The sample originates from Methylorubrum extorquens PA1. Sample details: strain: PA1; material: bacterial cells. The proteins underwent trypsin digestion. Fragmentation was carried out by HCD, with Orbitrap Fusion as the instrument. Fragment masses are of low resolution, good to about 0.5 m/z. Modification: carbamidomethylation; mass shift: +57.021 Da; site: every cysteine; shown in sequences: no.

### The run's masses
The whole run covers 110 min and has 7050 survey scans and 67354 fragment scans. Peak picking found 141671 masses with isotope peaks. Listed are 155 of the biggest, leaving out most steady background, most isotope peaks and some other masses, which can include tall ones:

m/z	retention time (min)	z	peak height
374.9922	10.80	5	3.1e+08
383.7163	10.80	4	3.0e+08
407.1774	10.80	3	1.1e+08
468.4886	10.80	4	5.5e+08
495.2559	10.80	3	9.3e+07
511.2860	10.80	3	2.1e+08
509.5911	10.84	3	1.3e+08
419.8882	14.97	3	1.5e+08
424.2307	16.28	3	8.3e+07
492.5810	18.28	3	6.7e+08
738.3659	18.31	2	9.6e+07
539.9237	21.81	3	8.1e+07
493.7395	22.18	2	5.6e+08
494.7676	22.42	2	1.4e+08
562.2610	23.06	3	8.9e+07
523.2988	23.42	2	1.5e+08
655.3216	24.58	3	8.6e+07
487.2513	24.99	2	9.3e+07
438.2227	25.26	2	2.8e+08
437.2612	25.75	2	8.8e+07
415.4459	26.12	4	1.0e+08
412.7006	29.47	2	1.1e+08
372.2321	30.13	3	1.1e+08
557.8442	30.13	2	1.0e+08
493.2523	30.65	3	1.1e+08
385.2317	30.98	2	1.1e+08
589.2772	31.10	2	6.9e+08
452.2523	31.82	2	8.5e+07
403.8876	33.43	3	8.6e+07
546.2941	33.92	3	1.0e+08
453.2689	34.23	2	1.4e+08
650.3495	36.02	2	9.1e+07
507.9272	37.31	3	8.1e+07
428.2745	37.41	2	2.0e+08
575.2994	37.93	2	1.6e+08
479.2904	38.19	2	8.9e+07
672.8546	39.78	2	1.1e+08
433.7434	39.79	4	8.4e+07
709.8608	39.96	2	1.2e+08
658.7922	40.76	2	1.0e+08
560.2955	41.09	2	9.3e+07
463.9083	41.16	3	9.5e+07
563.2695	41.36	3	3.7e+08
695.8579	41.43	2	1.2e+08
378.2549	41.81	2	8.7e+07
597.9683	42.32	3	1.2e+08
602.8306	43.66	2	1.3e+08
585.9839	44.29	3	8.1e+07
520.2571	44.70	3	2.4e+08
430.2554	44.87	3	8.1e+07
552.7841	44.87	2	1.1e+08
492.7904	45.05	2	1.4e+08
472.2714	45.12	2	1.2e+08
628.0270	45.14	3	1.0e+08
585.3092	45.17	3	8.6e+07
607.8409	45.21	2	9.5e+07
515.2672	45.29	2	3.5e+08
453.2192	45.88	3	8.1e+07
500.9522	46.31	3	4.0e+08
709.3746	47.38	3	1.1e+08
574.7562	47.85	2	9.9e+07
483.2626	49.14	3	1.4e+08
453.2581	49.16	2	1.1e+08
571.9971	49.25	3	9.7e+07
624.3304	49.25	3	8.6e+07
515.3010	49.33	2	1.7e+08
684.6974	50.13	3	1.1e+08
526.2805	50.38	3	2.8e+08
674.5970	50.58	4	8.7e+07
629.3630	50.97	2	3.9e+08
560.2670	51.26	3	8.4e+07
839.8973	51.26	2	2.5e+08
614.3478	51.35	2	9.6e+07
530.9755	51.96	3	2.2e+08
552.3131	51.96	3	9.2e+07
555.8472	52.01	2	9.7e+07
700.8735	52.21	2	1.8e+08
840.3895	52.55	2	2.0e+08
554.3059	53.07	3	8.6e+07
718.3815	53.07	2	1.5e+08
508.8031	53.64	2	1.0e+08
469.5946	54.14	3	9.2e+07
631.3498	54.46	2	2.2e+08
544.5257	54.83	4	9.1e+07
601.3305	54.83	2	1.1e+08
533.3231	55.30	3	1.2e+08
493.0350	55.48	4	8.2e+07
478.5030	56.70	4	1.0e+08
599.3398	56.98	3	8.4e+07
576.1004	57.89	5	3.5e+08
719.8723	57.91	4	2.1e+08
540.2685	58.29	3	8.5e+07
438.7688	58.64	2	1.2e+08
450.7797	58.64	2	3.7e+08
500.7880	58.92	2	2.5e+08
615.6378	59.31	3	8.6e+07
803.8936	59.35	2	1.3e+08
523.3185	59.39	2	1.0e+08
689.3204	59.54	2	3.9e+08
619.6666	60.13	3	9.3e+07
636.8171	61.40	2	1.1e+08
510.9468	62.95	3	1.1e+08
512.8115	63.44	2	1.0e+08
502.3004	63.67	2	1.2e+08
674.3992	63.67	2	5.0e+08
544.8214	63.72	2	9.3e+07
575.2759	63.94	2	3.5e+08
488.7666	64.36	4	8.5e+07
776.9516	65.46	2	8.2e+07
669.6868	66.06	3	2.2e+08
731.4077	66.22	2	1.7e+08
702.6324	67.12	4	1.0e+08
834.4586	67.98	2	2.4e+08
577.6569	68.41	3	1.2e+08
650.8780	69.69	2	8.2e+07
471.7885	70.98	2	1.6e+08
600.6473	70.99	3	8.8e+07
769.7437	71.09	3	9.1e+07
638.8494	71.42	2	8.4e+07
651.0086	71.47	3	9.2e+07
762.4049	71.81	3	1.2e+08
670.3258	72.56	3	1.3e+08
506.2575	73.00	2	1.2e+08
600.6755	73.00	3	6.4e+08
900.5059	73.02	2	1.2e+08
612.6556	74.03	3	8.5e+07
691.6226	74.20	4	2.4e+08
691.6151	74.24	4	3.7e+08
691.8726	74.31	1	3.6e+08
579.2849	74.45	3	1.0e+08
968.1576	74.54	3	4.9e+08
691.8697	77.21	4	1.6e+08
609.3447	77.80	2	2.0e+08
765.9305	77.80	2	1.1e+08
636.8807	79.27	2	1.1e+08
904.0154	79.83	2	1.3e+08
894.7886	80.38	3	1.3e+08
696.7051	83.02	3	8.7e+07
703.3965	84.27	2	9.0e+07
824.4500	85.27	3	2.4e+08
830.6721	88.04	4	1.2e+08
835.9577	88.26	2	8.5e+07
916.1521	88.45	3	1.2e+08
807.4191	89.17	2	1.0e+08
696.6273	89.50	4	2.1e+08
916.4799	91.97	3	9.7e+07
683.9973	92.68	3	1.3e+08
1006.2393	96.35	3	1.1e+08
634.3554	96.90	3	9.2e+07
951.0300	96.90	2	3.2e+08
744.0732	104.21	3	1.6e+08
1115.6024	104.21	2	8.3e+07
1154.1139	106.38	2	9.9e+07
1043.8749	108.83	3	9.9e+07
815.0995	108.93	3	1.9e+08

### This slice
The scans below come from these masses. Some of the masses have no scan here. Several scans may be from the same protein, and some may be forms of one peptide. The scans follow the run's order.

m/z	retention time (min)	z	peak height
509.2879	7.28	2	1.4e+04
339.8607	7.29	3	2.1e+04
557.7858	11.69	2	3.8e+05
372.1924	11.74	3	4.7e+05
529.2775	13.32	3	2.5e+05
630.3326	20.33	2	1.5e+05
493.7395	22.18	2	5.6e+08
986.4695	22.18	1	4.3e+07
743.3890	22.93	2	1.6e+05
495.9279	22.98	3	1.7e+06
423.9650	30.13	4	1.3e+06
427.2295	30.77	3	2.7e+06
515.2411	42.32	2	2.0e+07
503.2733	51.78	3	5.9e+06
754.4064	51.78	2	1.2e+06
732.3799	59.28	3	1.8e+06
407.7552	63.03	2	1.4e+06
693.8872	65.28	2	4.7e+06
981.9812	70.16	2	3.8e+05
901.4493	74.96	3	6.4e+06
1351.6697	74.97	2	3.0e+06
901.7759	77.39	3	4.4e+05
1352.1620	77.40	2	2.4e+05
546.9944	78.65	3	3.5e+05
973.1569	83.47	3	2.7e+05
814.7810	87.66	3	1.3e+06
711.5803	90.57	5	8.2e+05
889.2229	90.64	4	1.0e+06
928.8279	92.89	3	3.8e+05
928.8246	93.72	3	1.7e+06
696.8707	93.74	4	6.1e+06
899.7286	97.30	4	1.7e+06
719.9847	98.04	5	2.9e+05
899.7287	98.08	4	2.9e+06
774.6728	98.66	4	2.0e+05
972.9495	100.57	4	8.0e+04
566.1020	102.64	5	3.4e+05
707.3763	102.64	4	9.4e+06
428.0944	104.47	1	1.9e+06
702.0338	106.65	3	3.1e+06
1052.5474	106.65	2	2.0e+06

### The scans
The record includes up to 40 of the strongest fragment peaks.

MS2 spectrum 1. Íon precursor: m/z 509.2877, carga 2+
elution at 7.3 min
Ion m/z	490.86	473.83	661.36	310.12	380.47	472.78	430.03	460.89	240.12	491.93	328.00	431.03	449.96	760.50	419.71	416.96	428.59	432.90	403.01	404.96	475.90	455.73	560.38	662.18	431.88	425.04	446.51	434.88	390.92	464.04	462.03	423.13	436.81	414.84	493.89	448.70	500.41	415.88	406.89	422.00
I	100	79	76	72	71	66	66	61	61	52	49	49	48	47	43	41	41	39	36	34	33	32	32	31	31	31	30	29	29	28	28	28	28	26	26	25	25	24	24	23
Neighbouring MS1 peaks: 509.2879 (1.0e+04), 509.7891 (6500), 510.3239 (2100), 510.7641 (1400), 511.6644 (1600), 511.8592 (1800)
Fragment ions: y8++ = 473.83, y5 = 661.36, b3-H2O = 240.12, y6 = 760.50, y4 = 560.38, y5 M+1 = 662.18, parent-H2O++ = 500.41
Best candidate: ASVVTEQRK - 0.99
Protein: 5,6,7,8-tetrahydromethanopterin hydro-lyase (Mchl_2169, B7KXE2, Methylorubrum extorquens)

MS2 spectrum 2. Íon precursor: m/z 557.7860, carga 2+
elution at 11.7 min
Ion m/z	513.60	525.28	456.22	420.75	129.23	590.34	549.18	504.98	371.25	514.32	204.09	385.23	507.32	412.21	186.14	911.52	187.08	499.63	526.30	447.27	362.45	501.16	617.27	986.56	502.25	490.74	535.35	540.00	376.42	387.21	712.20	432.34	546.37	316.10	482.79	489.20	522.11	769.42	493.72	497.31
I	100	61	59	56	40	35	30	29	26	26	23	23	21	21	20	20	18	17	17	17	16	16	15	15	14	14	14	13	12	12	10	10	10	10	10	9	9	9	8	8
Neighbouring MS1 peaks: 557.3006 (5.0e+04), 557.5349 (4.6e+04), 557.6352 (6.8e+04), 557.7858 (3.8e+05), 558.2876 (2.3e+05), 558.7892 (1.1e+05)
Fragment ions: b10++ = 513.60, b5 = 525.28, b9++ = 456.22, b8++ = 420.75, y6 = 590.34, b4-NH3 = 371.25, y2 = 204.09, b7++ = 385.23, b5-H2O = 507.32, y2-H2O = 186.14, b9 = 911.52, b5 M+1 = 526.30, y10 = 986.56, b7 = 769.42, y10++ = 493.72, a5 = 497.31
Best candidate: KSATHPFAANA - 0.99
Protein: 5,6,7,8-tetrahydromethanopterin hydro-lyase (Mchl_2169, B7KXE2, Methylorubrum extorquens)

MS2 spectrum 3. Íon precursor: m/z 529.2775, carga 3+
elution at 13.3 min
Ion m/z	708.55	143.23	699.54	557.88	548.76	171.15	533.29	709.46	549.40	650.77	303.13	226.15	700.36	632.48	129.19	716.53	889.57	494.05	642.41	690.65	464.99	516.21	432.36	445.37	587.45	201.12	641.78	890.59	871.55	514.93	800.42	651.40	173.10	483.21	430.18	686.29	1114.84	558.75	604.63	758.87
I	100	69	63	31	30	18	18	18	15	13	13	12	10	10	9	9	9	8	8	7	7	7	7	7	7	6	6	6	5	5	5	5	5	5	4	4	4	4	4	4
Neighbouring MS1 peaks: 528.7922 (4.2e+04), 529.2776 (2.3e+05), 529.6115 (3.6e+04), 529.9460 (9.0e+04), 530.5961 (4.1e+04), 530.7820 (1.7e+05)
Fragment ions: y13++ = 708.55, a2 = 143.23, y13-H2O++ = 699.54, y10++ = 557.88, b2 = 171.15, y4 = 533.29, y12++ = 650.77, y2 = 303.13, y5 = 632.48, y8 = 889.57, y4-NH3 = 516.21, y3 = 432.36, y8++ = 445.37, y8 M+1 = 890.59, y8-H2O = 871.55, y7-H2O = 800.42, y10 = 1114.84
Best candidate: AVN[Deamidated]GEPKASVVTEQR - 0.95
Protein: 5,6,7,8-tetrahydromethanopterin hydro-lyase (Mchl_2169, B7KXE2, Methylorubrum extorquens)

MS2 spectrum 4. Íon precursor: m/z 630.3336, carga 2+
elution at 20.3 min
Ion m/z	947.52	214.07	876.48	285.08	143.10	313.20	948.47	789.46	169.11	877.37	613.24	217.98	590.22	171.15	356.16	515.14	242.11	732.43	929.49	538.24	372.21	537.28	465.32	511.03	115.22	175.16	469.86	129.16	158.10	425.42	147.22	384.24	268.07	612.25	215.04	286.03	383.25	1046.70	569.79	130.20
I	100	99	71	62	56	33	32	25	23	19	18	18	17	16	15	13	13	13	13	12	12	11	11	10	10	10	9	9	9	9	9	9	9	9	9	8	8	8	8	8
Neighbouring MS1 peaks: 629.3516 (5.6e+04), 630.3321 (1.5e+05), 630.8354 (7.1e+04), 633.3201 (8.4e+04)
Fragment ions: y10 = 947.52, b3 = 214.07, y9 = 876.48, b2 = 143.10, b4 = 313.20, y10 M+1 = 948.47, y8 = 789.46, y9 M+1 = 877.37, y7 = 732.43, b11 = 929.49, a2 = 115.22, y1-H2O = 129.16, y1 = 147.22, b5 = 384.24, y11 = 1046.70
Best candidate: AAAVASGNEGTIAK - 0.99
Protein: HlyD family efflux transporter periplasmic adaptor subunit (KEC54_06470, A0AAX3WI15, Methylorubrum extorquens)

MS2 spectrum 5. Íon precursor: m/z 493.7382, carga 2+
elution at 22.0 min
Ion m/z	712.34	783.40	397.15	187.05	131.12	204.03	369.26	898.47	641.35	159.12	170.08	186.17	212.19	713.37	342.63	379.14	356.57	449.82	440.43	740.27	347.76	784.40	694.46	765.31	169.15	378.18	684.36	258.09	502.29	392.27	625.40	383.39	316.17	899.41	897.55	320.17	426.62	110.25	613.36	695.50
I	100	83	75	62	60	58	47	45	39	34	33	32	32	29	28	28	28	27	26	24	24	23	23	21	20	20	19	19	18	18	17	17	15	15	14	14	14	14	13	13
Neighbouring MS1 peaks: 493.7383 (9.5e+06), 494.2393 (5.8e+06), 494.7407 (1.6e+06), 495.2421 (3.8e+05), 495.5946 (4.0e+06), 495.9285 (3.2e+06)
Against scan 2, this peptide measures about 128.10 Da lighter. The peaks in common include scan 2's y2. Moved by the same mass, divided by the ion's charge: scan 2's b5 to 397.15 (b4 here), b7 to 641.35 (b6 here), b9 to 783.40 (b8 here), b9++ to 392.27 (b8++ here).
Fragment ions: b7 = 712.34, b8 = 783.40, b4 = 397.15, y2-NH3 = 187.05, a2 = 131.12, y2 = 204.03, b6 = 641.35, b2 = 159.12, y2-H2O = 186.17, b7 M+1 = 713.37, b4-H2O = 379.14, b8 M+1 = 784.40, b8-H2O = 765.31, a7 = 684.36, y3-NH3 = 258.09, b8++ = 392.27, y9 = 899.41, b9 = 897.55, a6 = 613.36
Best candidate: SATHPFAANA - 0.99
Protein: 5,6,7,8-tetrahydromethanopterin hydro-lyase (Mchl_2169, B7KXE2, Methylorubrum extorquens)

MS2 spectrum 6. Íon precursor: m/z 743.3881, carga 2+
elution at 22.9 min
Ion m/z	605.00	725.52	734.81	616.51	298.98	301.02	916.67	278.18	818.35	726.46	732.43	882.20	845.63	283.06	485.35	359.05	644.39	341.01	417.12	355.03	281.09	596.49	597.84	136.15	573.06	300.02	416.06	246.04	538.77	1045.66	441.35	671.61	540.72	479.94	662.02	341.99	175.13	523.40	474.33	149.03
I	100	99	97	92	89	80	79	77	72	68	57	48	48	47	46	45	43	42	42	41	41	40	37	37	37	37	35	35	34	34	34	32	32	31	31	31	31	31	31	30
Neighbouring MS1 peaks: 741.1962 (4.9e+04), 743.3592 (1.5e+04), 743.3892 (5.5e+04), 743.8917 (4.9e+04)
Fragment ions: y10++ = 605.00, parent-H2O++ = 734.81, y5 = 616.51, y8 = 916.67, b2 = 278.18, y7 = 845.63, y9 = 1045.66, b3 = 441.35, y11++ = 662.02, y1 = 175.13, y9++ = 523.40
Best candidate: YNYEATKLSIQR - 0.99
Protein: 5,6,7,8-tetrahydromethanopterin hydro-lyase (Mchl_2169, B7KXE2, Methylorubrum extorquens)

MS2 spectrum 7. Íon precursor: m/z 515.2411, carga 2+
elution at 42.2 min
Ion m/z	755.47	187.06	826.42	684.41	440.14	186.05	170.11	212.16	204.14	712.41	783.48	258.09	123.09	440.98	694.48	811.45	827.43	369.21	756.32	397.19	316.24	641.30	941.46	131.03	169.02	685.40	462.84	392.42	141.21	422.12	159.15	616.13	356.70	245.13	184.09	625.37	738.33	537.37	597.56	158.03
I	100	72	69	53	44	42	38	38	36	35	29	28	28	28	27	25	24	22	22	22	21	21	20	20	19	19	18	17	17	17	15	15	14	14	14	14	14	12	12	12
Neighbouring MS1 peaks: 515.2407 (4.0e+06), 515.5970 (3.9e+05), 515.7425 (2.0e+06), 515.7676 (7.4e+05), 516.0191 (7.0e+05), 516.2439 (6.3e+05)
Fragment ions: no assignments
Best candidate: not identified

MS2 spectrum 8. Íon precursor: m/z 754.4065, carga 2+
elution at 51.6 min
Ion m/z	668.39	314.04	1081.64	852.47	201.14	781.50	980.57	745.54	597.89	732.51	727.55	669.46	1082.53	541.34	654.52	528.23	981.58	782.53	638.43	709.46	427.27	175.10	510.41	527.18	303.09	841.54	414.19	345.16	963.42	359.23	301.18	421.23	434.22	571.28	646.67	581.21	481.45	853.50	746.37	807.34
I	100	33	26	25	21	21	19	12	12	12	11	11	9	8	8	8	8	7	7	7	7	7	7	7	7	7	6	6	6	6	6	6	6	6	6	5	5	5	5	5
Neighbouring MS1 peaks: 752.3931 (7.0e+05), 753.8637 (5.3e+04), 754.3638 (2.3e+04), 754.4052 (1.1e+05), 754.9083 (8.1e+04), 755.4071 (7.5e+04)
Fragment ions: y5 = 668.39, b3 = 314.04, y9 = 1081.64, y7 = 852.47, b2 = 201.14, y6 = 781.50, y8 = 980.57, parent-H2O++ = 745.54, y10++ = 597.89, b7 = 727.55, y5 M+1 = 669.46, y9 M+1 = 1082.53, y9++ = 541.34, y11++ = 654.52, b5 = 528.23, y8 M+1 = 981.58, y6 M+1 = 782.53, b6-H2O = 638.43, b7-H2O = 709.46, b4 = 427.27, y1 = 175.10, b5-H2O = 510.41, y2 = 303.09, y8-NH3 = 963.42, y3 = 434.22, y4 = 571.28, y7 M+1 = 853.50
Best candidate: AEILTQALPHMQR - 0.99
Protein: Acetylglutamate kinase (argB, A0A1P8QUI4, Methylorubrum extorquens)

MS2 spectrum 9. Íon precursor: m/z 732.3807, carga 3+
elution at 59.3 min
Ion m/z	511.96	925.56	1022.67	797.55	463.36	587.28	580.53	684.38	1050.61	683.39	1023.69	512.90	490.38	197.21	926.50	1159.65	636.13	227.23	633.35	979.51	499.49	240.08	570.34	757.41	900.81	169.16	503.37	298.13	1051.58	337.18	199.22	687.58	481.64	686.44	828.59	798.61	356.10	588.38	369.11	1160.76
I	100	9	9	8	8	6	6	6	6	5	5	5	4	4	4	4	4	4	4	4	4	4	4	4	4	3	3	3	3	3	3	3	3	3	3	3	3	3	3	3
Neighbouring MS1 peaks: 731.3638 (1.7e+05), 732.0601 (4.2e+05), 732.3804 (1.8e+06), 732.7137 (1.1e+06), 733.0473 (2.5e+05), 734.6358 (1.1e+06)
Fragment ions: no assignments
Best candidate: unassigned

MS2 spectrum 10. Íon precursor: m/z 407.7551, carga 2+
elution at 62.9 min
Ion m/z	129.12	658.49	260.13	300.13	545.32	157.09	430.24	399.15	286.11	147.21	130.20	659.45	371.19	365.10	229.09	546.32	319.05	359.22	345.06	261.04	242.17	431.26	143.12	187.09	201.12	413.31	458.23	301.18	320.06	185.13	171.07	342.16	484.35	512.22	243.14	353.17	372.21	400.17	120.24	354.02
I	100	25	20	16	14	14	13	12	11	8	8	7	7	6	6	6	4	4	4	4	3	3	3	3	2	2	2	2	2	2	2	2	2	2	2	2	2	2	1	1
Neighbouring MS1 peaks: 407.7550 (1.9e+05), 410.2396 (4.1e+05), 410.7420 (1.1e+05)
Fragment ions: a2 = 129.12, y6 = 658.49, y2 = 260.13, y5 = 545.32, b2 = 157.09, y4 = 430.24, y1 = 147.21, y6 M+1 = 659.45, y5 M+1 = 546.32, y3 = 359.22, y4 M+1 = 431.26, y4-NH3 = 413.31
Best candidate: GVLDAVLK - 0.99
Protein: Acetylglutamate kinase (argB, A0A1P8QUI4, Methylorubrum extorquens)

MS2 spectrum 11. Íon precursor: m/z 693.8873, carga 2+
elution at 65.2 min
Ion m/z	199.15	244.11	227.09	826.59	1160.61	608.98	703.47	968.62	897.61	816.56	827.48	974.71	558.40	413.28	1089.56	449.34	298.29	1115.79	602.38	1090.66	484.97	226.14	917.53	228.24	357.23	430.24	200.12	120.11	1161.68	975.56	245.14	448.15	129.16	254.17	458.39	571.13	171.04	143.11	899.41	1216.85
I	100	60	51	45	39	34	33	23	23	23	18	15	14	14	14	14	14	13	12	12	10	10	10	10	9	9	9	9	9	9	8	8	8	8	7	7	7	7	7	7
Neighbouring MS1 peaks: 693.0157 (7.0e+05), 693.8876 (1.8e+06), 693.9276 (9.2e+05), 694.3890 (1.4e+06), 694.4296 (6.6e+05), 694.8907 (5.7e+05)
Fragment ions: a2 = 199.15, y2 = 244.11, b2 = 227.09, y12 = 1160.61, y7 = 703.47, y8 = 816.56, y10 = 974.71, b4 = 413.28, y11 = 1089.56, b3 = 298.29, y6 = 602.38, y11 M+1 = 1090.66, y2-H2O = 226.14, y9 = 917.53, y3 = 357.23, y12 M+1 = 1161.68, y10 M+1 = 975.56, y1-H2O = 129.16, b6 = 571.13
Best candidate: LIADGTITGGMIPK - 0.99
Protein: Acetylglutamate kinase (argB, A0A1P8QUI4, Methylorubrum extorquens)

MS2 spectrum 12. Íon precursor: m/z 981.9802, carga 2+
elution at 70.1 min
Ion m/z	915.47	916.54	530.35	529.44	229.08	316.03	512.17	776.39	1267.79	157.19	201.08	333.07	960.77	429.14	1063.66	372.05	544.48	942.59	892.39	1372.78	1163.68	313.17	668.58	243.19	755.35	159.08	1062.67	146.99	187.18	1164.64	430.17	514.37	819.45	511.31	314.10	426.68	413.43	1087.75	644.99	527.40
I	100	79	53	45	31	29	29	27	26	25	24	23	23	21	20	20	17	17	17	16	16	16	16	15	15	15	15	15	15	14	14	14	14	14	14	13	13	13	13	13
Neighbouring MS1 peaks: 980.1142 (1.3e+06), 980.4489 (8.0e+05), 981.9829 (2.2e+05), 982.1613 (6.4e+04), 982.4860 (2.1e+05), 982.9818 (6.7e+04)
Fragment ions: y9 = 915.47, y5 = 529.44, b2 = 229.08, y3-NH3 = 316.03, y5-NH3 = 512.17, a2 = 201.08, y3 = 333.07, b4 = 429.14, y11 = 1163.68, y10 = 1062.67, y1 = 146.99, y11 M+1 = 1164.64, a5 = 514.37, y5-H2O = 511.31
Best candidate: LDEALEETFPSSDPVSVK - 0.90
Protein: Uncharacterized protein (KEC54_12590, A0A1P8QUT6, Methylorubrum extorquens)

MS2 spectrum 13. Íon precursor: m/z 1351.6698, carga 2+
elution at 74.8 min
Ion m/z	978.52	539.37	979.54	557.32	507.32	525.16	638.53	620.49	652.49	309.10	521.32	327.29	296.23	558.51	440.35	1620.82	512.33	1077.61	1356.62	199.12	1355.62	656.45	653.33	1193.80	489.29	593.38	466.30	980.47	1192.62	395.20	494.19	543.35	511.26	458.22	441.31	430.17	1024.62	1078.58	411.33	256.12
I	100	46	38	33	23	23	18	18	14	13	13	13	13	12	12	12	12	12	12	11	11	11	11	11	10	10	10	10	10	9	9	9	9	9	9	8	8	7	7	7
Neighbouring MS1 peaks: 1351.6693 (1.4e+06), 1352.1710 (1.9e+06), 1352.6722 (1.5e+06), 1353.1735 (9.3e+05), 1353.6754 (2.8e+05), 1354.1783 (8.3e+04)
Fragment ions: y8 = 978.52, y8 M+1 = 979.54, b7-H2O = 638.53, y5 = 652.49, a4 = 327.29, y9 = 1077.61, y11 M+1 = 1356.62, b2 = 199.12, y11 = 1355.62, b7 = 656.45, y4 = 489.29, y10 = 1192.62, b6 = 543.35, y9 M+1 = 1078.58
Best candidate: VVVGSTLPSSGVTYYDVPNDYNVTR - 0.90
Protein: DUF1236 domain-containing protein (BK022_06895, A0A1S1P7H2, Methylorubrum extorquens)

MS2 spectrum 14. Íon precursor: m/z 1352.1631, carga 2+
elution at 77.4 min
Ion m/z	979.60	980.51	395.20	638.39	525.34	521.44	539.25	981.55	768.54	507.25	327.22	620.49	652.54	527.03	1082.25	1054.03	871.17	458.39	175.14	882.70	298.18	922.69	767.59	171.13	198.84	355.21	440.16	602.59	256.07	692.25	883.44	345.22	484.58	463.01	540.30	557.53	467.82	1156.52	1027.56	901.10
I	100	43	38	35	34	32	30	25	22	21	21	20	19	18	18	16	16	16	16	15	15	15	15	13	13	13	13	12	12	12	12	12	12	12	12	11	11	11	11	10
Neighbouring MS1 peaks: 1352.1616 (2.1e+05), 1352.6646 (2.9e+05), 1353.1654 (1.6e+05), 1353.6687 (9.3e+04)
Fragment ions: y8 = 979.60, y8 M+1 = 980.51, b7-H2O = 638.39, b6-H2O = 525.34, a4 = 327.22, y5 = 652.54, y1 = 175.14, y7 = 882.70, b3 = 298.18, y6 = 767.59, a2 = 171.13, b4 = 355.21
Best candidate: VVVGSTLPSSGVTYYDVPN[Deamidated]DYNVTR - 0.85
Protein: DUF1236 domain-containing protein (BK022_06895, A0A1S1P7H2, Methylorubrum extorquens)

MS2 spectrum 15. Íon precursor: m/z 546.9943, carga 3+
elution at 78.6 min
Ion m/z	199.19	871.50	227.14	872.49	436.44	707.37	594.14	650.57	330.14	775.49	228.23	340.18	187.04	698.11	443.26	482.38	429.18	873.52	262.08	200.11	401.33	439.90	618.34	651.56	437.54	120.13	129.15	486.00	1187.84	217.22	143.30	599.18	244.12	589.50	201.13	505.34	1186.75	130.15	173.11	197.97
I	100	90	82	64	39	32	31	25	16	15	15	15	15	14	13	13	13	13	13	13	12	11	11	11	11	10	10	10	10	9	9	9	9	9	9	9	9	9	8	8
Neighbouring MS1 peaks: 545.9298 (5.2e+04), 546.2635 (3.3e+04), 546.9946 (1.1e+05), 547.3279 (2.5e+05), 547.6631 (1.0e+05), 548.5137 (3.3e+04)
Fragment ions: a2 = 199.19, y8 = 871.50, b2 = 227.14, y8 M+1 = 872.49, y8++ = 436.44, y13++ = 707.37, y11++ = 594.14, y12++ = 650.57, b3 = 340.18, y13-H2O++ = 698.11, y2 = 262.08, y5 = 618.34, y1-H2O = 129.15, y9++ = 486.00, y2-H2O = 244.12, y4 = 505.34
Best candidate: LLLLTDVPGVLDKDK - 0.99
Protein: Acetylglutamate kinase (argB, A0A1P8QUI4, Methylorubrum extorquens)

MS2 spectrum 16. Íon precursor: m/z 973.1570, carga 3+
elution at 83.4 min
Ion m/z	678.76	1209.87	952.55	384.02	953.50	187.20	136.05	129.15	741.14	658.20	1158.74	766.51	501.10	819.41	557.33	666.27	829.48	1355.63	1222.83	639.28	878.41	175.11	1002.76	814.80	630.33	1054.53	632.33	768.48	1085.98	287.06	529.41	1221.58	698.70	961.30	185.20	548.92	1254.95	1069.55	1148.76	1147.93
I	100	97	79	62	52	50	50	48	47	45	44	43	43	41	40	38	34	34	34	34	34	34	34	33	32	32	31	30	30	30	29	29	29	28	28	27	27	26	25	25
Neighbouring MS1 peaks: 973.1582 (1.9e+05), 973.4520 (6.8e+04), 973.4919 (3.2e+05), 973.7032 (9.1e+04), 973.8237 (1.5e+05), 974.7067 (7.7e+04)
Fragment ions: b12++ = 678.76, y8 = 952.55, y8 M+1 = 953.50, y6 = 766.51, b4 = 501.10, b12 = 1355.63, y1 = 175.11, y18++ = 1002.76, y21-H2O+++ or y21-NH3+++ = 768.48, y2-NH3 = 287.06, y11 = 1221.58
Best candidate: [Carbamyl]-TIKDPDSNIEQAIDLGLVGEPEHVER - 0.35
Protein: Acetylglutamate kinase (argB, A0A1P8QUI4, Methylorubrum extorquens), if the peptide is right

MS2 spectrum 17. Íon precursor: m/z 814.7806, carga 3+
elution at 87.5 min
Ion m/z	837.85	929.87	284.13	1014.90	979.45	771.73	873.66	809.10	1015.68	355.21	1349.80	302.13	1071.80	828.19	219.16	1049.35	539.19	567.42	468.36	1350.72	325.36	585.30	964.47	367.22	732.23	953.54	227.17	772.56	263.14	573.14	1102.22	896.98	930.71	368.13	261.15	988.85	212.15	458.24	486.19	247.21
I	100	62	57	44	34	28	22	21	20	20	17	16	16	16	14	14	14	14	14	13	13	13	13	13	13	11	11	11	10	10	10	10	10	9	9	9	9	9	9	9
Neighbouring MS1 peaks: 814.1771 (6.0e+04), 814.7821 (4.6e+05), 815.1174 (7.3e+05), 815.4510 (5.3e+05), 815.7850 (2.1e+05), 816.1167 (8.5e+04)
Fragment ions: y14++ = 837.85, y16++ = 929.87, b3-H2O = 284.13, y18++ = 1014.90, y17++ = 979.45, parent-H2O+++ = 809.10, b3 = 302.13, y4 = 539.19, b6-H2O = 567.42, b6 = 585.30, y8 = 964.47, y12++ = 732.23, y2 = 261.15, a5 = 458.24, b5 = 486.19
Best candidate: TSLLAVIAPNLPCKPNTLMFNK - 0.99
Protein: 5,6,7,8-tetrahydromethanopterin hydro-lyase (Mchl_2169, B7KXE2, Methylorubrum extorquens)

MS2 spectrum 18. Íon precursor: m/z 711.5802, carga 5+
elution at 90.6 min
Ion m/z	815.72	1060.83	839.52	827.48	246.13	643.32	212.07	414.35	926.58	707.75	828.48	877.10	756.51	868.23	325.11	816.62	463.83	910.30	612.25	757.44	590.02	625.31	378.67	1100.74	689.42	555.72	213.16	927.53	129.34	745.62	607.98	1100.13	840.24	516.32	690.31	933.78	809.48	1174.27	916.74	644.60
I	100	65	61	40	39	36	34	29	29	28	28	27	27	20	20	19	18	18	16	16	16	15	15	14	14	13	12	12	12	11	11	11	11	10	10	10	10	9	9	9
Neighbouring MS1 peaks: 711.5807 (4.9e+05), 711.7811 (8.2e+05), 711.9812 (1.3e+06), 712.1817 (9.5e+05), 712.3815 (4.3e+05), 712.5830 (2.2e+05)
Fragment ions: y21+++ = 815.72, y18++ = 1060.83, y22+++ = 839.52, b8 = 827.48, y2 = 246.13, b6 = 643.32, b8++ = 414.35, b9 = 926.58, y23+++ = 877.10, b7 = 756.51, y15++ = 868.23, b9++ = 463.83, b7 M+1 = 757.44, y10++ = 590.02, b6-H2O = 625.31, b7++ = 378.67, y6 = 689.42, b9 M+1 = 927.53, y9++ = 516.32, y25+++ = 933.78, b8-H2O = 809.48, y20++ = 1174.27
Best candidate: HGFTSLLAVIAPNLPCKPNTLMFN[Deamidated]KVTINDAR - 0.65 / HGFTSLLAVIAPNLPCKPNTLMFNKVTIN[Deamidated]DAR - 0.10 / HGFTSLLAVIAPNLPCKPN[Deamidated]TLMFNKVTINDAR - 0.10
Localization is not certain.
Protein: 5,6,7,8-tetrahydromethanopterin hydro-lyase (Mchl_2169, B7KXE2, Methylorubrum extorquens)

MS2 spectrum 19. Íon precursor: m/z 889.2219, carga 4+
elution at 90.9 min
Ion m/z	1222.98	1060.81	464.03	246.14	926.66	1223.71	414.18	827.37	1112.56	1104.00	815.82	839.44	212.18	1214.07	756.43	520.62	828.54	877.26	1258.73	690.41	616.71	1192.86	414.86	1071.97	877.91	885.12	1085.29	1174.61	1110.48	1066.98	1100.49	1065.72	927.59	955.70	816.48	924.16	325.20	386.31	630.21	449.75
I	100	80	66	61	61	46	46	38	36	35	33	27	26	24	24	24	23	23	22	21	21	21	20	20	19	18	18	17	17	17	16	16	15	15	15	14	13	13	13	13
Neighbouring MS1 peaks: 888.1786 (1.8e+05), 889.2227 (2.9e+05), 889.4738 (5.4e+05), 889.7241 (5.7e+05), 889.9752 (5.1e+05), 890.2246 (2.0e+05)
Fragment ions: y21++ = 1222.98, y18++ = 1060.81, b9++ = 464.03, y2 = 246.14, b9 = 926.66, b8++ = 414.18, b8 = 827.37, b30+++ = 1104.00, y21+++ = 815.82, y22+++ = 839.44, b7 = 756.43, b10++ = 520.62, b8 M+1 = 828.54, y6 = 690.41, y29+++ = 1071.97, parent-H2O++++ = 885.12, b20++ = 1066.98, b9 M+1 = 927.59, b26+++ = 955.70, b3-NH3 = 325.20
Best candidate: HGFTSLLAVIAPNLPCKPNTLMFNKVTIN[Deamidated]DAR - 0.60 / HGFTSLLAVIAPNLPCKPN[Deamidated]TLMFNKVTINDAR - 0.10 / HGFTSLLAVIAPNLPCKPNTLMFN[Deamidated]KVTINDAR - 0.05
Localization is not certain.
Protein: 5,6,7,8-tetrahydromethanopterin hydro-lyase (Mchl_2169, B7KXE2, Methylorubrum extorquens), if the peptide is right

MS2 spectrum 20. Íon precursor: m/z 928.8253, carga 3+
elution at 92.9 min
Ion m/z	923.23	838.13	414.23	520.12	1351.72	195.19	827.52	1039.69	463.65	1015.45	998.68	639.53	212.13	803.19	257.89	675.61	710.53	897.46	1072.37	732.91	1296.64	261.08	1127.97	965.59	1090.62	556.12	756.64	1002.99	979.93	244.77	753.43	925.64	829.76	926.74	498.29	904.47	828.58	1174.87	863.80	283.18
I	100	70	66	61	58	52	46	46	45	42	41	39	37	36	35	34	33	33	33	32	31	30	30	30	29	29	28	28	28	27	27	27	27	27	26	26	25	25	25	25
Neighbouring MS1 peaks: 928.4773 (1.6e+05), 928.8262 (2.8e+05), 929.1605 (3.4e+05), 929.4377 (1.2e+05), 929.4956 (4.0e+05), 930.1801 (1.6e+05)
Relative to scan 17, this peptide measures about 342.13 Da heavier. The peaks in common include that scan's y2, y14++ and y17++.
Fragment ions: parent-H2O+++ = 923.23, y14++ = 838.13, b8++ = 414.23, b2 = 195.19, b8 = 827.52, b10 = 1039.69, y18++ = 1015.45, y2 = 261.08, y20++ = 1127.97, y8 = 965.59, b11++ = 556.12, b7 = 756.64, y17++ = 979.93, y6 = 753.43, b8 M+1 = 828.58
Best candidate: HGFTSLLAVIAPNLPCKPN[Deamidated]TLMFNK - 0.75 / HGFTSLLAVIAPN[Deamidated]LPCKPNTLMFNK - 0.10
Localization is not certain.
Protein: 5,6,7,8-tetrahydromethanopterin hydro-lyase (Mchl_2169, B7KXE2, Methylorubrum extorquens), if the peptide is right

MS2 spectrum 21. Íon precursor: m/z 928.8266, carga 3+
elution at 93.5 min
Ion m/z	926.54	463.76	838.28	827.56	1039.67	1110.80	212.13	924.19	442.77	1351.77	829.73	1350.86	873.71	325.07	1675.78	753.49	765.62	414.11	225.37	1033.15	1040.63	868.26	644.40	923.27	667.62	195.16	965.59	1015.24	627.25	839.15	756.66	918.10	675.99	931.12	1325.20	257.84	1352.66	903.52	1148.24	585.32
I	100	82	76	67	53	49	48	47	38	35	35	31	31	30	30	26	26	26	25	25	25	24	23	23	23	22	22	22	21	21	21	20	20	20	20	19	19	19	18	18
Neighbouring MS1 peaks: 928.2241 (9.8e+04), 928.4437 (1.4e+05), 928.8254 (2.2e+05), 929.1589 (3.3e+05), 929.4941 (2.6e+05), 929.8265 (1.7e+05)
Fragment ions: b9 = 926.54, b9++ = 463.76, y14++ = 838.28, b8 = 827.56, b10 = 1039.67, b11 = 1110.80, y11 = 1350.86, y15++ = 873.71, y6 = 753.49, b8++ = 414.11, b10 M+1 = 1040.63, y7 = 868.26, parent-H2O+++ = 923.27, b2 = 195.16, y8 = 965.59, y18++ = 1015.24, y10++ = 627.25, b7 = 756.66, y11++ = 675.99
Best candidate: HGFTSLLAVIAPNLPCKPN[Deamidated]TLMFNK - 0.75 / HGFTSLLAVIAPNLPCKPNTLMFN[Deamidated]K - 0.20
Localization is not certain.
Protein: 5,6,7,8-tetrahydromethanopterin hydro-lyase (Mchl_2169, B7KXE2, Methylorubrum extorquens)

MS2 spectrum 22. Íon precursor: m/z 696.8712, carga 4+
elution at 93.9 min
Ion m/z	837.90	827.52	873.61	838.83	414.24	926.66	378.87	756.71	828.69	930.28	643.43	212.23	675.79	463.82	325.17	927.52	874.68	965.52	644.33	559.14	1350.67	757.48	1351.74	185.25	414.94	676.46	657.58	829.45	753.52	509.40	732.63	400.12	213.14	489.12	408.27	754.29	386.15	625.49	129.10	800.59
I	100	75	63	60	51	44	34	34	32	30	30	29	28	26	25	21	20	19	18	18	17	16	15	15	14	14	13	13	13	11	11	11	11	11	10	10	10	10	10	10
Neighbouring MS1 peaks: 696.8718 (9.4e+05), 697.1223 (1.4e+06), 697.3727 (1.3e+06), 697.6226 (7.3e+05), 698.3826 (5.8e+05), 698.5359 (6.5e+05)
Relative to scan 17, the neutral mass is about 342.14 Da heavier. Recurring here: scan 17's y12++, y14++ and y16++.
Fragment ions: y14++ = 837.90, b8 = 827.52, y15++ = 873.61, b8++ = 414.24, b9 = 926.66, b7++ = 378.87, b8 M+1 = 828.69, y16++ = 930.28, b6 = 643.43, b9++ = 463.82, b3-NH3 = 325.17, b9 M+1 = 927.52, y8 = 965.52, y14+++ = 559.14, y11 = 1350.67, y11 M+1 = 1351.74, y6 = 753.52, y12++ = 732.63, y3 = 408.27, b6-H2O = 625.49, y1-H2O = 129.10
Best candidate: HGFTSLLAVIAPNLPCKPN[Deamidated]TLMFNK - 0.75 / HGFTSLLAVIAPNLPCKPNTLMFN[Deamidated]K - 0.10
Localization is not certain.
Protein: 5,6,7,8-tetrahydromethanopterin hydro-lyase (Mchl_2169, B7KXE2, Methylorubrum extorquens), if the peptide is right

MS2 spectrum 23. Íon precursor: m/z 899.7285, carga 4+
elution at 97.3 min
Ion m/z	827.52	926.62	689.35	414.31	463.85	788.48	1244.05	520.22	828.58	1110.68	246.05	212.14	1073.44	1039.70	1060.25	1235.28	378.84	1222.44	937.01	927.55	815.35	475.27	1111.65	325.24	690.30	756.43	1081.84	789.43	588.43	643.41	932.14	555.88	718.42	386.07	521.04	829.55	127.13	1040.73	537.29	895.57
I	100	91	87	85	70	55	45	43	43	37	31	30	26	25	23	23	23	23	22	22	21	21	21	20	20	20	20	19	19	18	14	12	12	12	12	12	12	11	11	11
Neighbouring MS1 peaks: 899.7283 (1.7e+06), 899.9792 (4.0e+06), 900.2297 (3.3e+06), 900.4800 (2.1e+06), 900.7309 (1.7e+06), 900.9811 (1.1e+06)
Fragment ions: b8 = 827.52, b9 = 926.62, y6 = 689.35, b8++ = 414.31, b9++ = 463.85, y7 = 788.48, y21++ = 1244.05, b10++ = 520.22, b8 M+1 = 828.58, b11 = 1110.68, y2 = 246.05, b10 = 1039.70, b7++ = 378.84, b25+++ = 937.01, b9 M+1 = 927.55, y4 = 475.27, b11 M+1 = 1111.65, y6 M+1 = 690.30, b7 = 756.43, y18++ = 1081.84, y7 M+1 = 789.43, y5 = 588.43, b6 = 643.41, b11++ = 555.88, b10 M+1 = 1040.73, y9++ = 537.29, parent-H2O++++ = 895.57
Best candidate: HGFTSLLAVIAPNLPCKPNTLMFNK[Carbamyl]VTINDAR - 0.40
Protein: 5,6,7,8-tetrahydromethanopterin hydro-lyase (Mchl_2169, B7KXE2, Methylorubrum extorquens), if the peptide is right

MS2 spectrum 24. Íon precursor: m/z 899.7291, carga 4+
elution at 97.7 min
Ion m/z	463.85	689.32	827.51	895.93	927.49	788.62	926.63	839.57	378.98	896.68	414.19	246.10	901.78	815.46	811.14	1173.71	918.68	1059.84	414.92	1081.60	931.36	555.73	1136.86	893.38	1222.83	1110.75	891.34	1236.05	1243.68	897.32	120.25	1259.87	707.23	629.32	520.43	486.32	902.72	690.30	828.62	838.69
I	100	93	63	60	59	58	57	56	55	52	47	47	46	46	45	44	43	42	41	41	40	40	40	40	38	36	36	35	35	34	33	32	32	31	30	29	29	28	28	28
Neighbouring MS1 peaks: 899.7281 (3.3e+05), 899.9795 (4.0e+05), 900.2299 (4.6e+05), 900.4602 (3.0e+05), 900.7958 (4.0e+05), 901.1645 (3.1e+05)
Fragment ions: no assignments
Best candidate: not identified

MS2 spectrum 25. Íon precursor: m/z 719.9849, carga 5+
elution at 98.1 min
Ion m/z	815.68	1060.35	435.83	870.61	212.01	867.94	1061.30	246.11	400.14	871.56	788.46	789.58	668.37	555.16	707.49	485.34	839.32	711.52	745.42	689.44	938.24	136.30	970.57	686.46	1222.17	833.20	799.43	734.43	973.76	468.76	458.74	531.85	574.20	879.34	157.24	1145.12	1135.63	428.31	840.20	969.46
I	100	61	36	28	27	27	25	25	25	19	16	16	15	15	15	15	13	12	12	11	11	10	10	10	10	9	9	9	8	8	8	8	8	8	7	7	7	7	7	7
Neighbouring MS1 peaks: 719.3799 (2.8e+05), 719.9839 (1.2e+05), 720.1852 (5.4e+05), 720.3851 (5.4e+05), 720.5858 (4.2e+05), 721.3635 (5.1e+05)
Fragment ions: y18++ = 1060.35, b8++ = 435.83, b8 = 870.61, b16++ or y15++ = 867.94, y2 = 246.11, b7++ = 400.14, b8 M+1 = 871.56, y7 = 788.46, b6-H2O = 668.37, b5-H2O = 555.16, y18+++ = 707.49, b9++ = 485.34, y12++ = 711.52, y6 = 689.44, b6 = 686.46, y21++ = 1222.17, b7 = 799.43, y8++ = 458.74, y1-H2O = 157.24, b9 = 969.46
Best candidate: [Carbamyl]-HGFTSLLAVIAPNLPCKPNTLMFNKVTINDAR - 0.30
Protein: 5,6,7,8-tetrahydromethanopterin hydro-lyase (Mchl_2169, B7KXE2, Methylorubrum extorquens), if the peptide is right

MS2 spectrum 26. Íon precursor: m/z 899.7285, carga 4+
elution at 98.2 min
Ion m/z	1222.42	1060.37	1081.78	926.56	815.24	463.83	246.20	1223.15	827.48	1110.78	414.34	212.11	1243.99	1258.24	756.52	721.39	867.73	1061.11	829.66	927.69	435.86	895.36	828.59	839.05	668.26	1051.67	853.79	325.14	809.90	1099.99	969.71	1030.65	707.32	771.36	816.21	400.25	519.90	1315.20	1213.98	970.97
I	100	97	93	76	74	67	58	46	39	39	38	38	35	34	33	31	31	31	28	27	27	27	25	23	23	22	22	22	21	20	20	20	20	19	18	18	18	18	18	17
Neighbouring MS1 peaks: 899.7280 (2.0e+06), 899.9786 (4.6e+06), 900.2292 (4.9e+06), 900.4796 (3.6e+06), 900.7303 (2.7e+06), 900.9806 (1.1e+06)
Fragment ions: y18++ = 1081.78, b9 = 926.56, b9++ = 463.83, y2 = 246.20, b8 = 827.48, b11 = 1110.78, b8++ = 414.34, y21++ = 1243.99, b7 = 756.52, y18+++ = 721.39, y15++ = 867.73, y21+++ = 829.66, b9 M+1 = 927.69, parent-H2O++++ = 895.36, b8 M+1 = 828.59, b3-NH3 = 325.14, y9 = 1030.65, y7-NH3 = 771.36
Best candidate: HGFTSLLAVIAPNLPCK[Carbamyl]PNTLMFNKVTINDAR - 0.30
Protein: 5,6,7,8-tetrahydromethanopterin hydro-lyase (Mchl_2169, B7KXE2, Methylorubrum extorquens), if the peptide is right

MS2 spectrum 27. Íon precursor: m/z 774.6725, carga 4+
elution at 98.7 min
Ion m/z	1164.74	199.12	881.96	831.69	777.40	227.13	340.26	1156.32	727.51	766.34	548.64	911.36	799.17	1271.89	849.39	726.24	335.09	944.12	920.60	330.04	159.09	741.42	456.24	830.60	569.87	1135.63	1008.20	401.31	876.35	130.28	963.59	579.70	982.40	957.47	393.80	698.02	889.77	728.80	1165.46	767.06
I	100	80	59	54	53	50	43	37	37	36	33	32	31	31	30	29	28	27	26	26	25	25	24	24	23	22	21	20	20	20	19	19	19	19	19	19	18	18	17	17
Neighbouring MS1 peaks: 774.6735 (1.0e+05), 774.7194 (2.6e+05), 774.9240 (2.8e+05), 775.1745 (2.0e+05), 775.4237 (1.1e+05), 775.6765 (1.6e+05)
Relative to scan 15, the neutral mass is about 1456.70 Da heavier. Shared peaks include scan 15's b2 and b3. Moved by the same mass, divided by the ion's charge: that scan's y8++ to 1164.74 (y20++ here).
Fragment ions: y20++ = 1164.74, a2 = 199.12, y23+++ = 881.96, b2 = 227.13, b3 = 340.26, y22++ = 1271.89, y2 = 335.09, y9 = 1135.63, y25+++ = 957.47
Best candidate: LLLLTDVPGVLDKDKNLIQELSVEDCR - 0.90
Protein: Acetylglutamate kinase (argB, A0A1P8QUI4, Methylorubrum extorquens)

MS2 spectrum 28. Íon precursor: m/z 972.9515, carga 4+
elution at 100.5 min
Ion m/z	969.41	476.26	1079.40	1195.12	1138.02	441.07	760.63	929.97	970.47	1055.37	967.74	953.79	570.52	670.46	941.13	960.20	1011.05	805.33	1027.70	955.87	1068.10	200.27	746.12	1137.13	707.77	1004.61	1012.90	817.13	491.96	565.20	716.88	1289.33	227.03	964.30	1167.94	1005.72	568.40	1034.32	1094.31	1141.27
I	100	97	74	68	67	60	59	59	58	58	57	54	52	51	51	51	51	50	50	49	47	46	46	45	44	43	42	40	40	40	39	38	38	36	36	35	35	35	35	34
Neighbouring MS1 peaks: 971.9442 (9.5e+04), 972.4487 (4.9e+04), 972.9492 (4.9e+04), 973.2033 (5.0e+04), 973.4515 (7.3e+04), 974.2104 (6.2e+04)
Fragment ions: no assignments
Best candidate: no peptide assigned

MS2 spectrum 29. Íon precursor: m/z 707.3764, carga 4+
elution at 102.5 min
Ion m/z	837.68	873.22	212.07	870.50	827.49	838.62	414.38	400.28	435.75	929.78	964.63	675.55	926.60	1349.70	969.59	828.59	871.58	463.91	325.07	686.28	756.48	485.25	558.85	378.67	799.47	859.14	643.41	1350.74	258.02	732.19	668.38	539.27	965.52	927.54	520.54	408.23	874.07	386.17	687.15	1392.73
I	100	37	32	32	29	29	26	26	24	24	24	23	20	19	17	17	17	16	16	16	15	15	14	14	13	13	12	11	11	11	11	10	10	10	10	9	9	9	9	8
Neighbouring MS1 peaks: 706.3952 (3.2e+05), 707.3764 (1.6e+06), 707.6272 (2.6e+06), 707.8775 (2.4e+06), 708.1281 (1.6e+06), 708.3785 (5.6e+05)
Fragment ions: y14++ = 837.68, y15++ = 873.22, b8 = 870.50, b7++ = 400.28, b8++ = 435.75, y16++ = 929.78, y8 = 964.63, y11++ = 675.55, y11 = 1349.70, b9 = 969.59, b8 M+1 = 871.58, b6 = 686.28, b9++ = 485.25, y14+++ = 558.85, b7 = 799.47, b16-H2O++ = 859.14, y11 M+1 = 1350.74, y12++ = 732.19, b6-H2O = 668.38, y4 = 539.27, y8 M+1 = 965.52, y3 = 408.23, b6 M+1 = 687.15
Best candidate: [Carbamyl]-HGFTSLLAVIAPNLPCKPNTLMFNK - 0.25
Protein: 5,6,7,8-tetrahydromethanopterin hydro-lyase (Mchl_2169, B7KXE2, Methylorubrum extorquens), if the peptide is right

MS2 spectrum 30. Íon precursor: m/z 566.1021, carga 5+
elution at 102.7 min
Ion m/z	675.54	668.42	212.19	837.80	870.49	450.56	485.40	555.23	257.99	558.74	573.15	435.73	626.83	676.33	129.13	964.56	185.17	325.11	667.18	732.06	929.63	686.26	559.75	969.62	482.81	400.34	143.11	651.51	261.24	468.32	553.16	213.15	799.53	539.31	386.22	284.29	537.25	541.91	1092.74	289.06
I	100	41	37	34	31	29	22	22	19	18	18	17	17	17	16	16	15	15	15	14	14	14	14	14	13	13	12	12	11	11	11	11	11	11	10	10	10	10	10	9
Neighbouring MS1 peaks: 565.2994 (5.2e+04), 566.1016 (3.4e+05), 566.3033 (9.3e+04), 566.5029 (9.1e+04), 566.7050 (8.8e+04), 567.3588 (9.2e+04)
Against scan 17, this peptide measures about 384.15 Da heavier. The peaks in common include scan 17's y2, y4, y8, y12++, y14++ and y16++. Shifted by that mass: scan 17's b3 to 686.26 (b6 here), b5 to 870.49 (b8 here), b6 to 969.62 (b9 here).
Fragment ions: y11++ = 675.54, b6-H2O = 668.42, y14++ = 837.80, b8 = 870.49, b9++ = 485.40, b5-H2O = 555.23, y14+++ = 558.74, b5 = 573.15, b8++ = 435.73, y10++ = 626.83, y1-H2O = 129.13, y8 = 964.56, y12++ = 732.06, y16++ = 929.63, b6 = 686.26, b9 = 969.62, b7++ = 400.34, y2 = 261.24, b4-H2O = 468.32, b7 = 799.53, y4 = 539.31, b10++ = 541.91, y9 = 1092.74
Best candidate: [Carbamyl]-HGFTSLLAVIAPNLPCKPNTLMFNK - 0.75
Protein: 5,6,7,8-tetrahydromethanopterin hydro-lyase (Mchl_2169, B7KXE2, Methylorubrum extorquens), if the peptide is right

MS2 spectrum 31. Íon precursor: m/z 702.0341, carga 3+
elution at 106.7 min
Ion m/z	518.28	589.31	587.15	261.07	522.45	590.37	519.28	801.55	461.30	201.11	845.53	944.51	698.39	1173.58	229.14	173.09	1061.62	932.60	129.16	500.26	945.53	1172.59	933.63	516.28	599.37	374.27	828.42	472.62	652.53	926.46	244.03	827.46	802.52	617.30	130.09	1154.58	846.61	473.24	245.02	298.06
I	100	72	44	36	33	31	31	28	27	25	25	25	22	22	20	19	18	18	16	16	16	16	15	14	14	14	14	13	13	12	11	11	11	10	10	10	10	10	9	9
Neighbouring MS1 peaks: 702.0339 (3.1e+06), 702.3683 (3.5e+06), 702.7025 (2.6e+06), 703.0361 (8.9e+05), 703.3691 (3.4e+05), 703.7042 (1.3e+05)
Fragment ions: y5 = 518.28, y6 = 589.31, b11++ = 587.15, y2 = 261.07, b10++ = 522.45, y6 M+1 = 590.37, y5 M+1 = 519.28, y8 = 801.55, y4 = 461.30, b2 = 201.11, b8 = 845.53, b9 = 944.51, b7-H2O = 698.39, a2 = 173.09, y10 = 1061.62, y9 = 932.60, y1-H2O = 129.16, y5-H2O = 500.26, b9 M+1 = 945.53, b11 = 1172.59, b5 = 516.28, b6-H2O = 599.37, y3 = 374.27, b12++ = 652.53, b9-H2O = 926.46, b8-H2O = 827.46, y8 M+1 = 802.52, b6 = 617.30, b11-H2O = 1154.58, b8 M+1 = 846.61
Best candidate: VTDEATVEVVEMVLAGSINK - 0.99
Protein: Acetylglutamate kinase (argB, A0A1P8QUI4, Methylorubrum extorquens)

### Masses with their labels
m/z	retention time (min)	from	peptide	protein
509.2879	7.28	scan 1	ASVVTEQRK	5,6,7,8-tetrahydromethanopterin hydro-lyase (B7KXE2)
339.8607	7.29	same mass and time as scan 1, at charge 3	ASVVTEQRK	5,6,7,8-tetrahydromethanopterin hydro-lyase (B7KXE2)
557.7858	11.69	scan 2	KSATHPFAANA	5,6,7,8-tetrahydromethanopterin hydro-lyase (B7KXE2)
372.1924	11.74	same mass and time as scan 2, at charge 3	KSATHPFAANA	5,6,7,8-tetrahydromethanopterin hydro-lyase (B7KXE2)
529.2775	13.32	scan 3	AVN[Deamidated]GEPKASVVTEQR	5,6,7,8-tetrahydromethanopterin hydro-lyase (B7KXE2)
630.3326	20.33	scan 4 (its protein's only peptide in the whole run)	AAAVASGNEGTIAK	HlyD family efflux transporter periplasmic adaptor subunit (A0AAX3WI15) (rests on one peptide)
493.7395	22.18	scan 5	SATHPFAANA	5,6,7,8-tetrahydromethanopterin hydro-lyase (B7KXE2)
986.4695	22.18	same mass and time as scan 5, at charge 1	SATHPFAANA	5,6,7,8-tetrahydromethanopterin hydro-lyase (B7KXE2)
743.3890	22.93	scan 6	YNYEATKLSIQR	5,6,7,8-tetrahydromethanopterin hydro-lyase (B7KXE2)
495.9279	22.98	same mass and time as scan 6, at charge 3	YNYEATKLSIQR	5,6,7,8-tetrahydromethanopterin hydro-lyase (B7KXE2)
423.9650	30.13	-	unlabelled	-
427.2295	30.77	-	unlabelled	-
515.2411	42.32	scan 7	unlabelled	-
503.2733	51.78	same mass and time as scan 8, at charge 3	AEILTQALPHMQR	argB
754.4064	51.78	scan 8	AEILTQALPHMQR	argB
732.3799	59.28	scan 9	unlabelled	-
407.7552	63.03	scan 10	GVLDAVLK	argB
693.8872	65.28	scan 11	LIADGTITGGMIPK	argB
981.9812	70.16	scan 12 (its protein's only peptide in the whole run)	LDEALEETFPSSDPVSVK	Uncharacterized protein (A0A1P8QUT6) (rests on one peptide)
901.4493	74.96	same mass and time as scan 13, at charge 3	VVVGSTLPSSGVTYYDVPNDYNVTR	DUF1236 domain-containing protein (A0A1S1P7H2)
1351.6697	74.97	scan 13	VVVGSTLPSSGVTYYDVPNDYNVTR	DUF1236 domain-containing protein (A0A1S1P7H2)
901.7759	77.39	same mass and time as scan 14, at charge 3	VVVGSTLPSSGVTYYDVPN[Deamidated]DYNVTR	DUF1236 domain-containing protein (A0A1S1P7H2)
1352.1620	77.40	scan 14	VVVGSTLPSSGVTYYDVPN[Deamidated]DYNVTR	DUF1236 domain-containing protein (A0A1S1P7H2)
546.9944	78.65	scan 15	LLLLTDVPGVLDKDK	argB
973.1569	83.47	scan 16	[Carbamyl]-TIKDPDSNIEQAIDLGLVGEPEHVER (only a guess)	argB, if the peptide is right
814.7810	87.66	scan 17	TSLLAVIAPNLPCKPNTLMFNK	5,6,7,8-tetrahydromethanopterin hydro-lyase (B7KXE2)
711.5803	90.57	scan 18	HGFTSLLAVIAPNLPCKPNTLMFN[Deamidated]KVTINDAR (site uncertain)	5,6,7,8-tetrahydromethanopterin hydro-lyase (B7KXE2)
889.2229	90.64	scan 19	HGFTSLLAVIAPNLPCKPNTLMFNKVTIN[Deamidated]DAR (uncertain)	5,6,7,8-tetrahydromethanopterin hydro-lyase (B7KXE2), if the peptide is right
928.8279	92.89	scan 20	HGFTSLLAVIAPNLPCKPN[Deamidated]TLMFNK (uncertain)	5,6,7,8-tetrahydromethanopterin hydro-lyase (B7KXE2), if the peptide is right
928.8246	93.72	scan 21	HGFTSLLAVIAPNLPCKPN[Deamidated]TLMFNK (site uncertain)	5,6,7,8-tetrahydromethanopterin hydro-lyase (B7KXE2)
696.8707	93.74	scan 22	HGFTSLLAVIAPNLPCKPN[Deamidated]TLMFNK (uncertain)	5,6,7,8-tetrahydromethanopterin hydro-lyase (B7KXE2), if the peptide is right
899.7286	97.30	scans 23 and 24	HGFTSLLAVIAPNLPCKPNTLMFNK[Carbamyl]VTINDAR (only a guess)	5,6,7,8-tetrahydromethanopterin hydro-lyase (B7KXE2), if the peptide is right
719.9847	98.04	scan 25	[Carbamyl]-HGFTSLLAVIAPNLPCKPNTLMFNKVTINDAR (only a guess)	5,6,7,8-tetrahydromethanopterin hydro-lyase (B7KXE2), if the peptide is right
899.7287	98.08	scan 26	HGFTSLLAVIAPNLPCK[Carbamyl]PNTLMFNKVTINDAR (only a guess)	5,6,7,8-tetrahydromethanopterin hydro-lyase (B7KXE2), if the peptide is right
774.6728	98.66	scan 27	LLLLTDVPGVLDKDKNLIQELSVEDCR	argB
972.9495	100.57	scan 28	unlabelled	-
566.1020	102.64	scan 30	[Carbamyl]-HGFTSLLAVIAPNLPCKPNTLMFNK (uncertain)	5,6,7,8-tetrahydromethanopterin hydro-lyase (B7KXE2), if the peptide is right
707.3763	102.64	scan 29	[Carbamyl]-HGFTSLLAVIAPNLPCKPNTLMFNK (only a guess)	5,6,7,8-tetrahydromethanopterin hydro-lyase (B7KXE2), if the peptide is right
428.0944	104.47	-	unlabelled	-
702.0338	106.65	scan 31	VTDEATVEVVEMVLAGSINK	argB
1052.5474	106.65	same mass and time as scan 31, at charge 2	VTDEATVEVVEMVLAGSINK	argB

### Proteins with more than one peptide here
- Scans 1, 2, 3, 5, 6, 17, 18 and 21: 8 peptides of 5,6,7,8-tetrahydromethanopterin hydro-lyase (Mchl_2169, B7KXE2, Methylorubrum extorquens). These scans cover residues 47-78 and 133-170 of its 170 residues. Scans 19, 20, 22, 23, 25, 26, 29 and 30 may belong here too.
- Scans 8, 10, 11, 15, 27 and 31: 6 peptides of Acetylglutamate kinase (argB, A0A1P8QUI4, Methylorubrum extorquens). These scans cover residues 12-24, 91-110, 168-175, 214-240 and 242-255 of its 298 residues. Scan 16 may belong here too.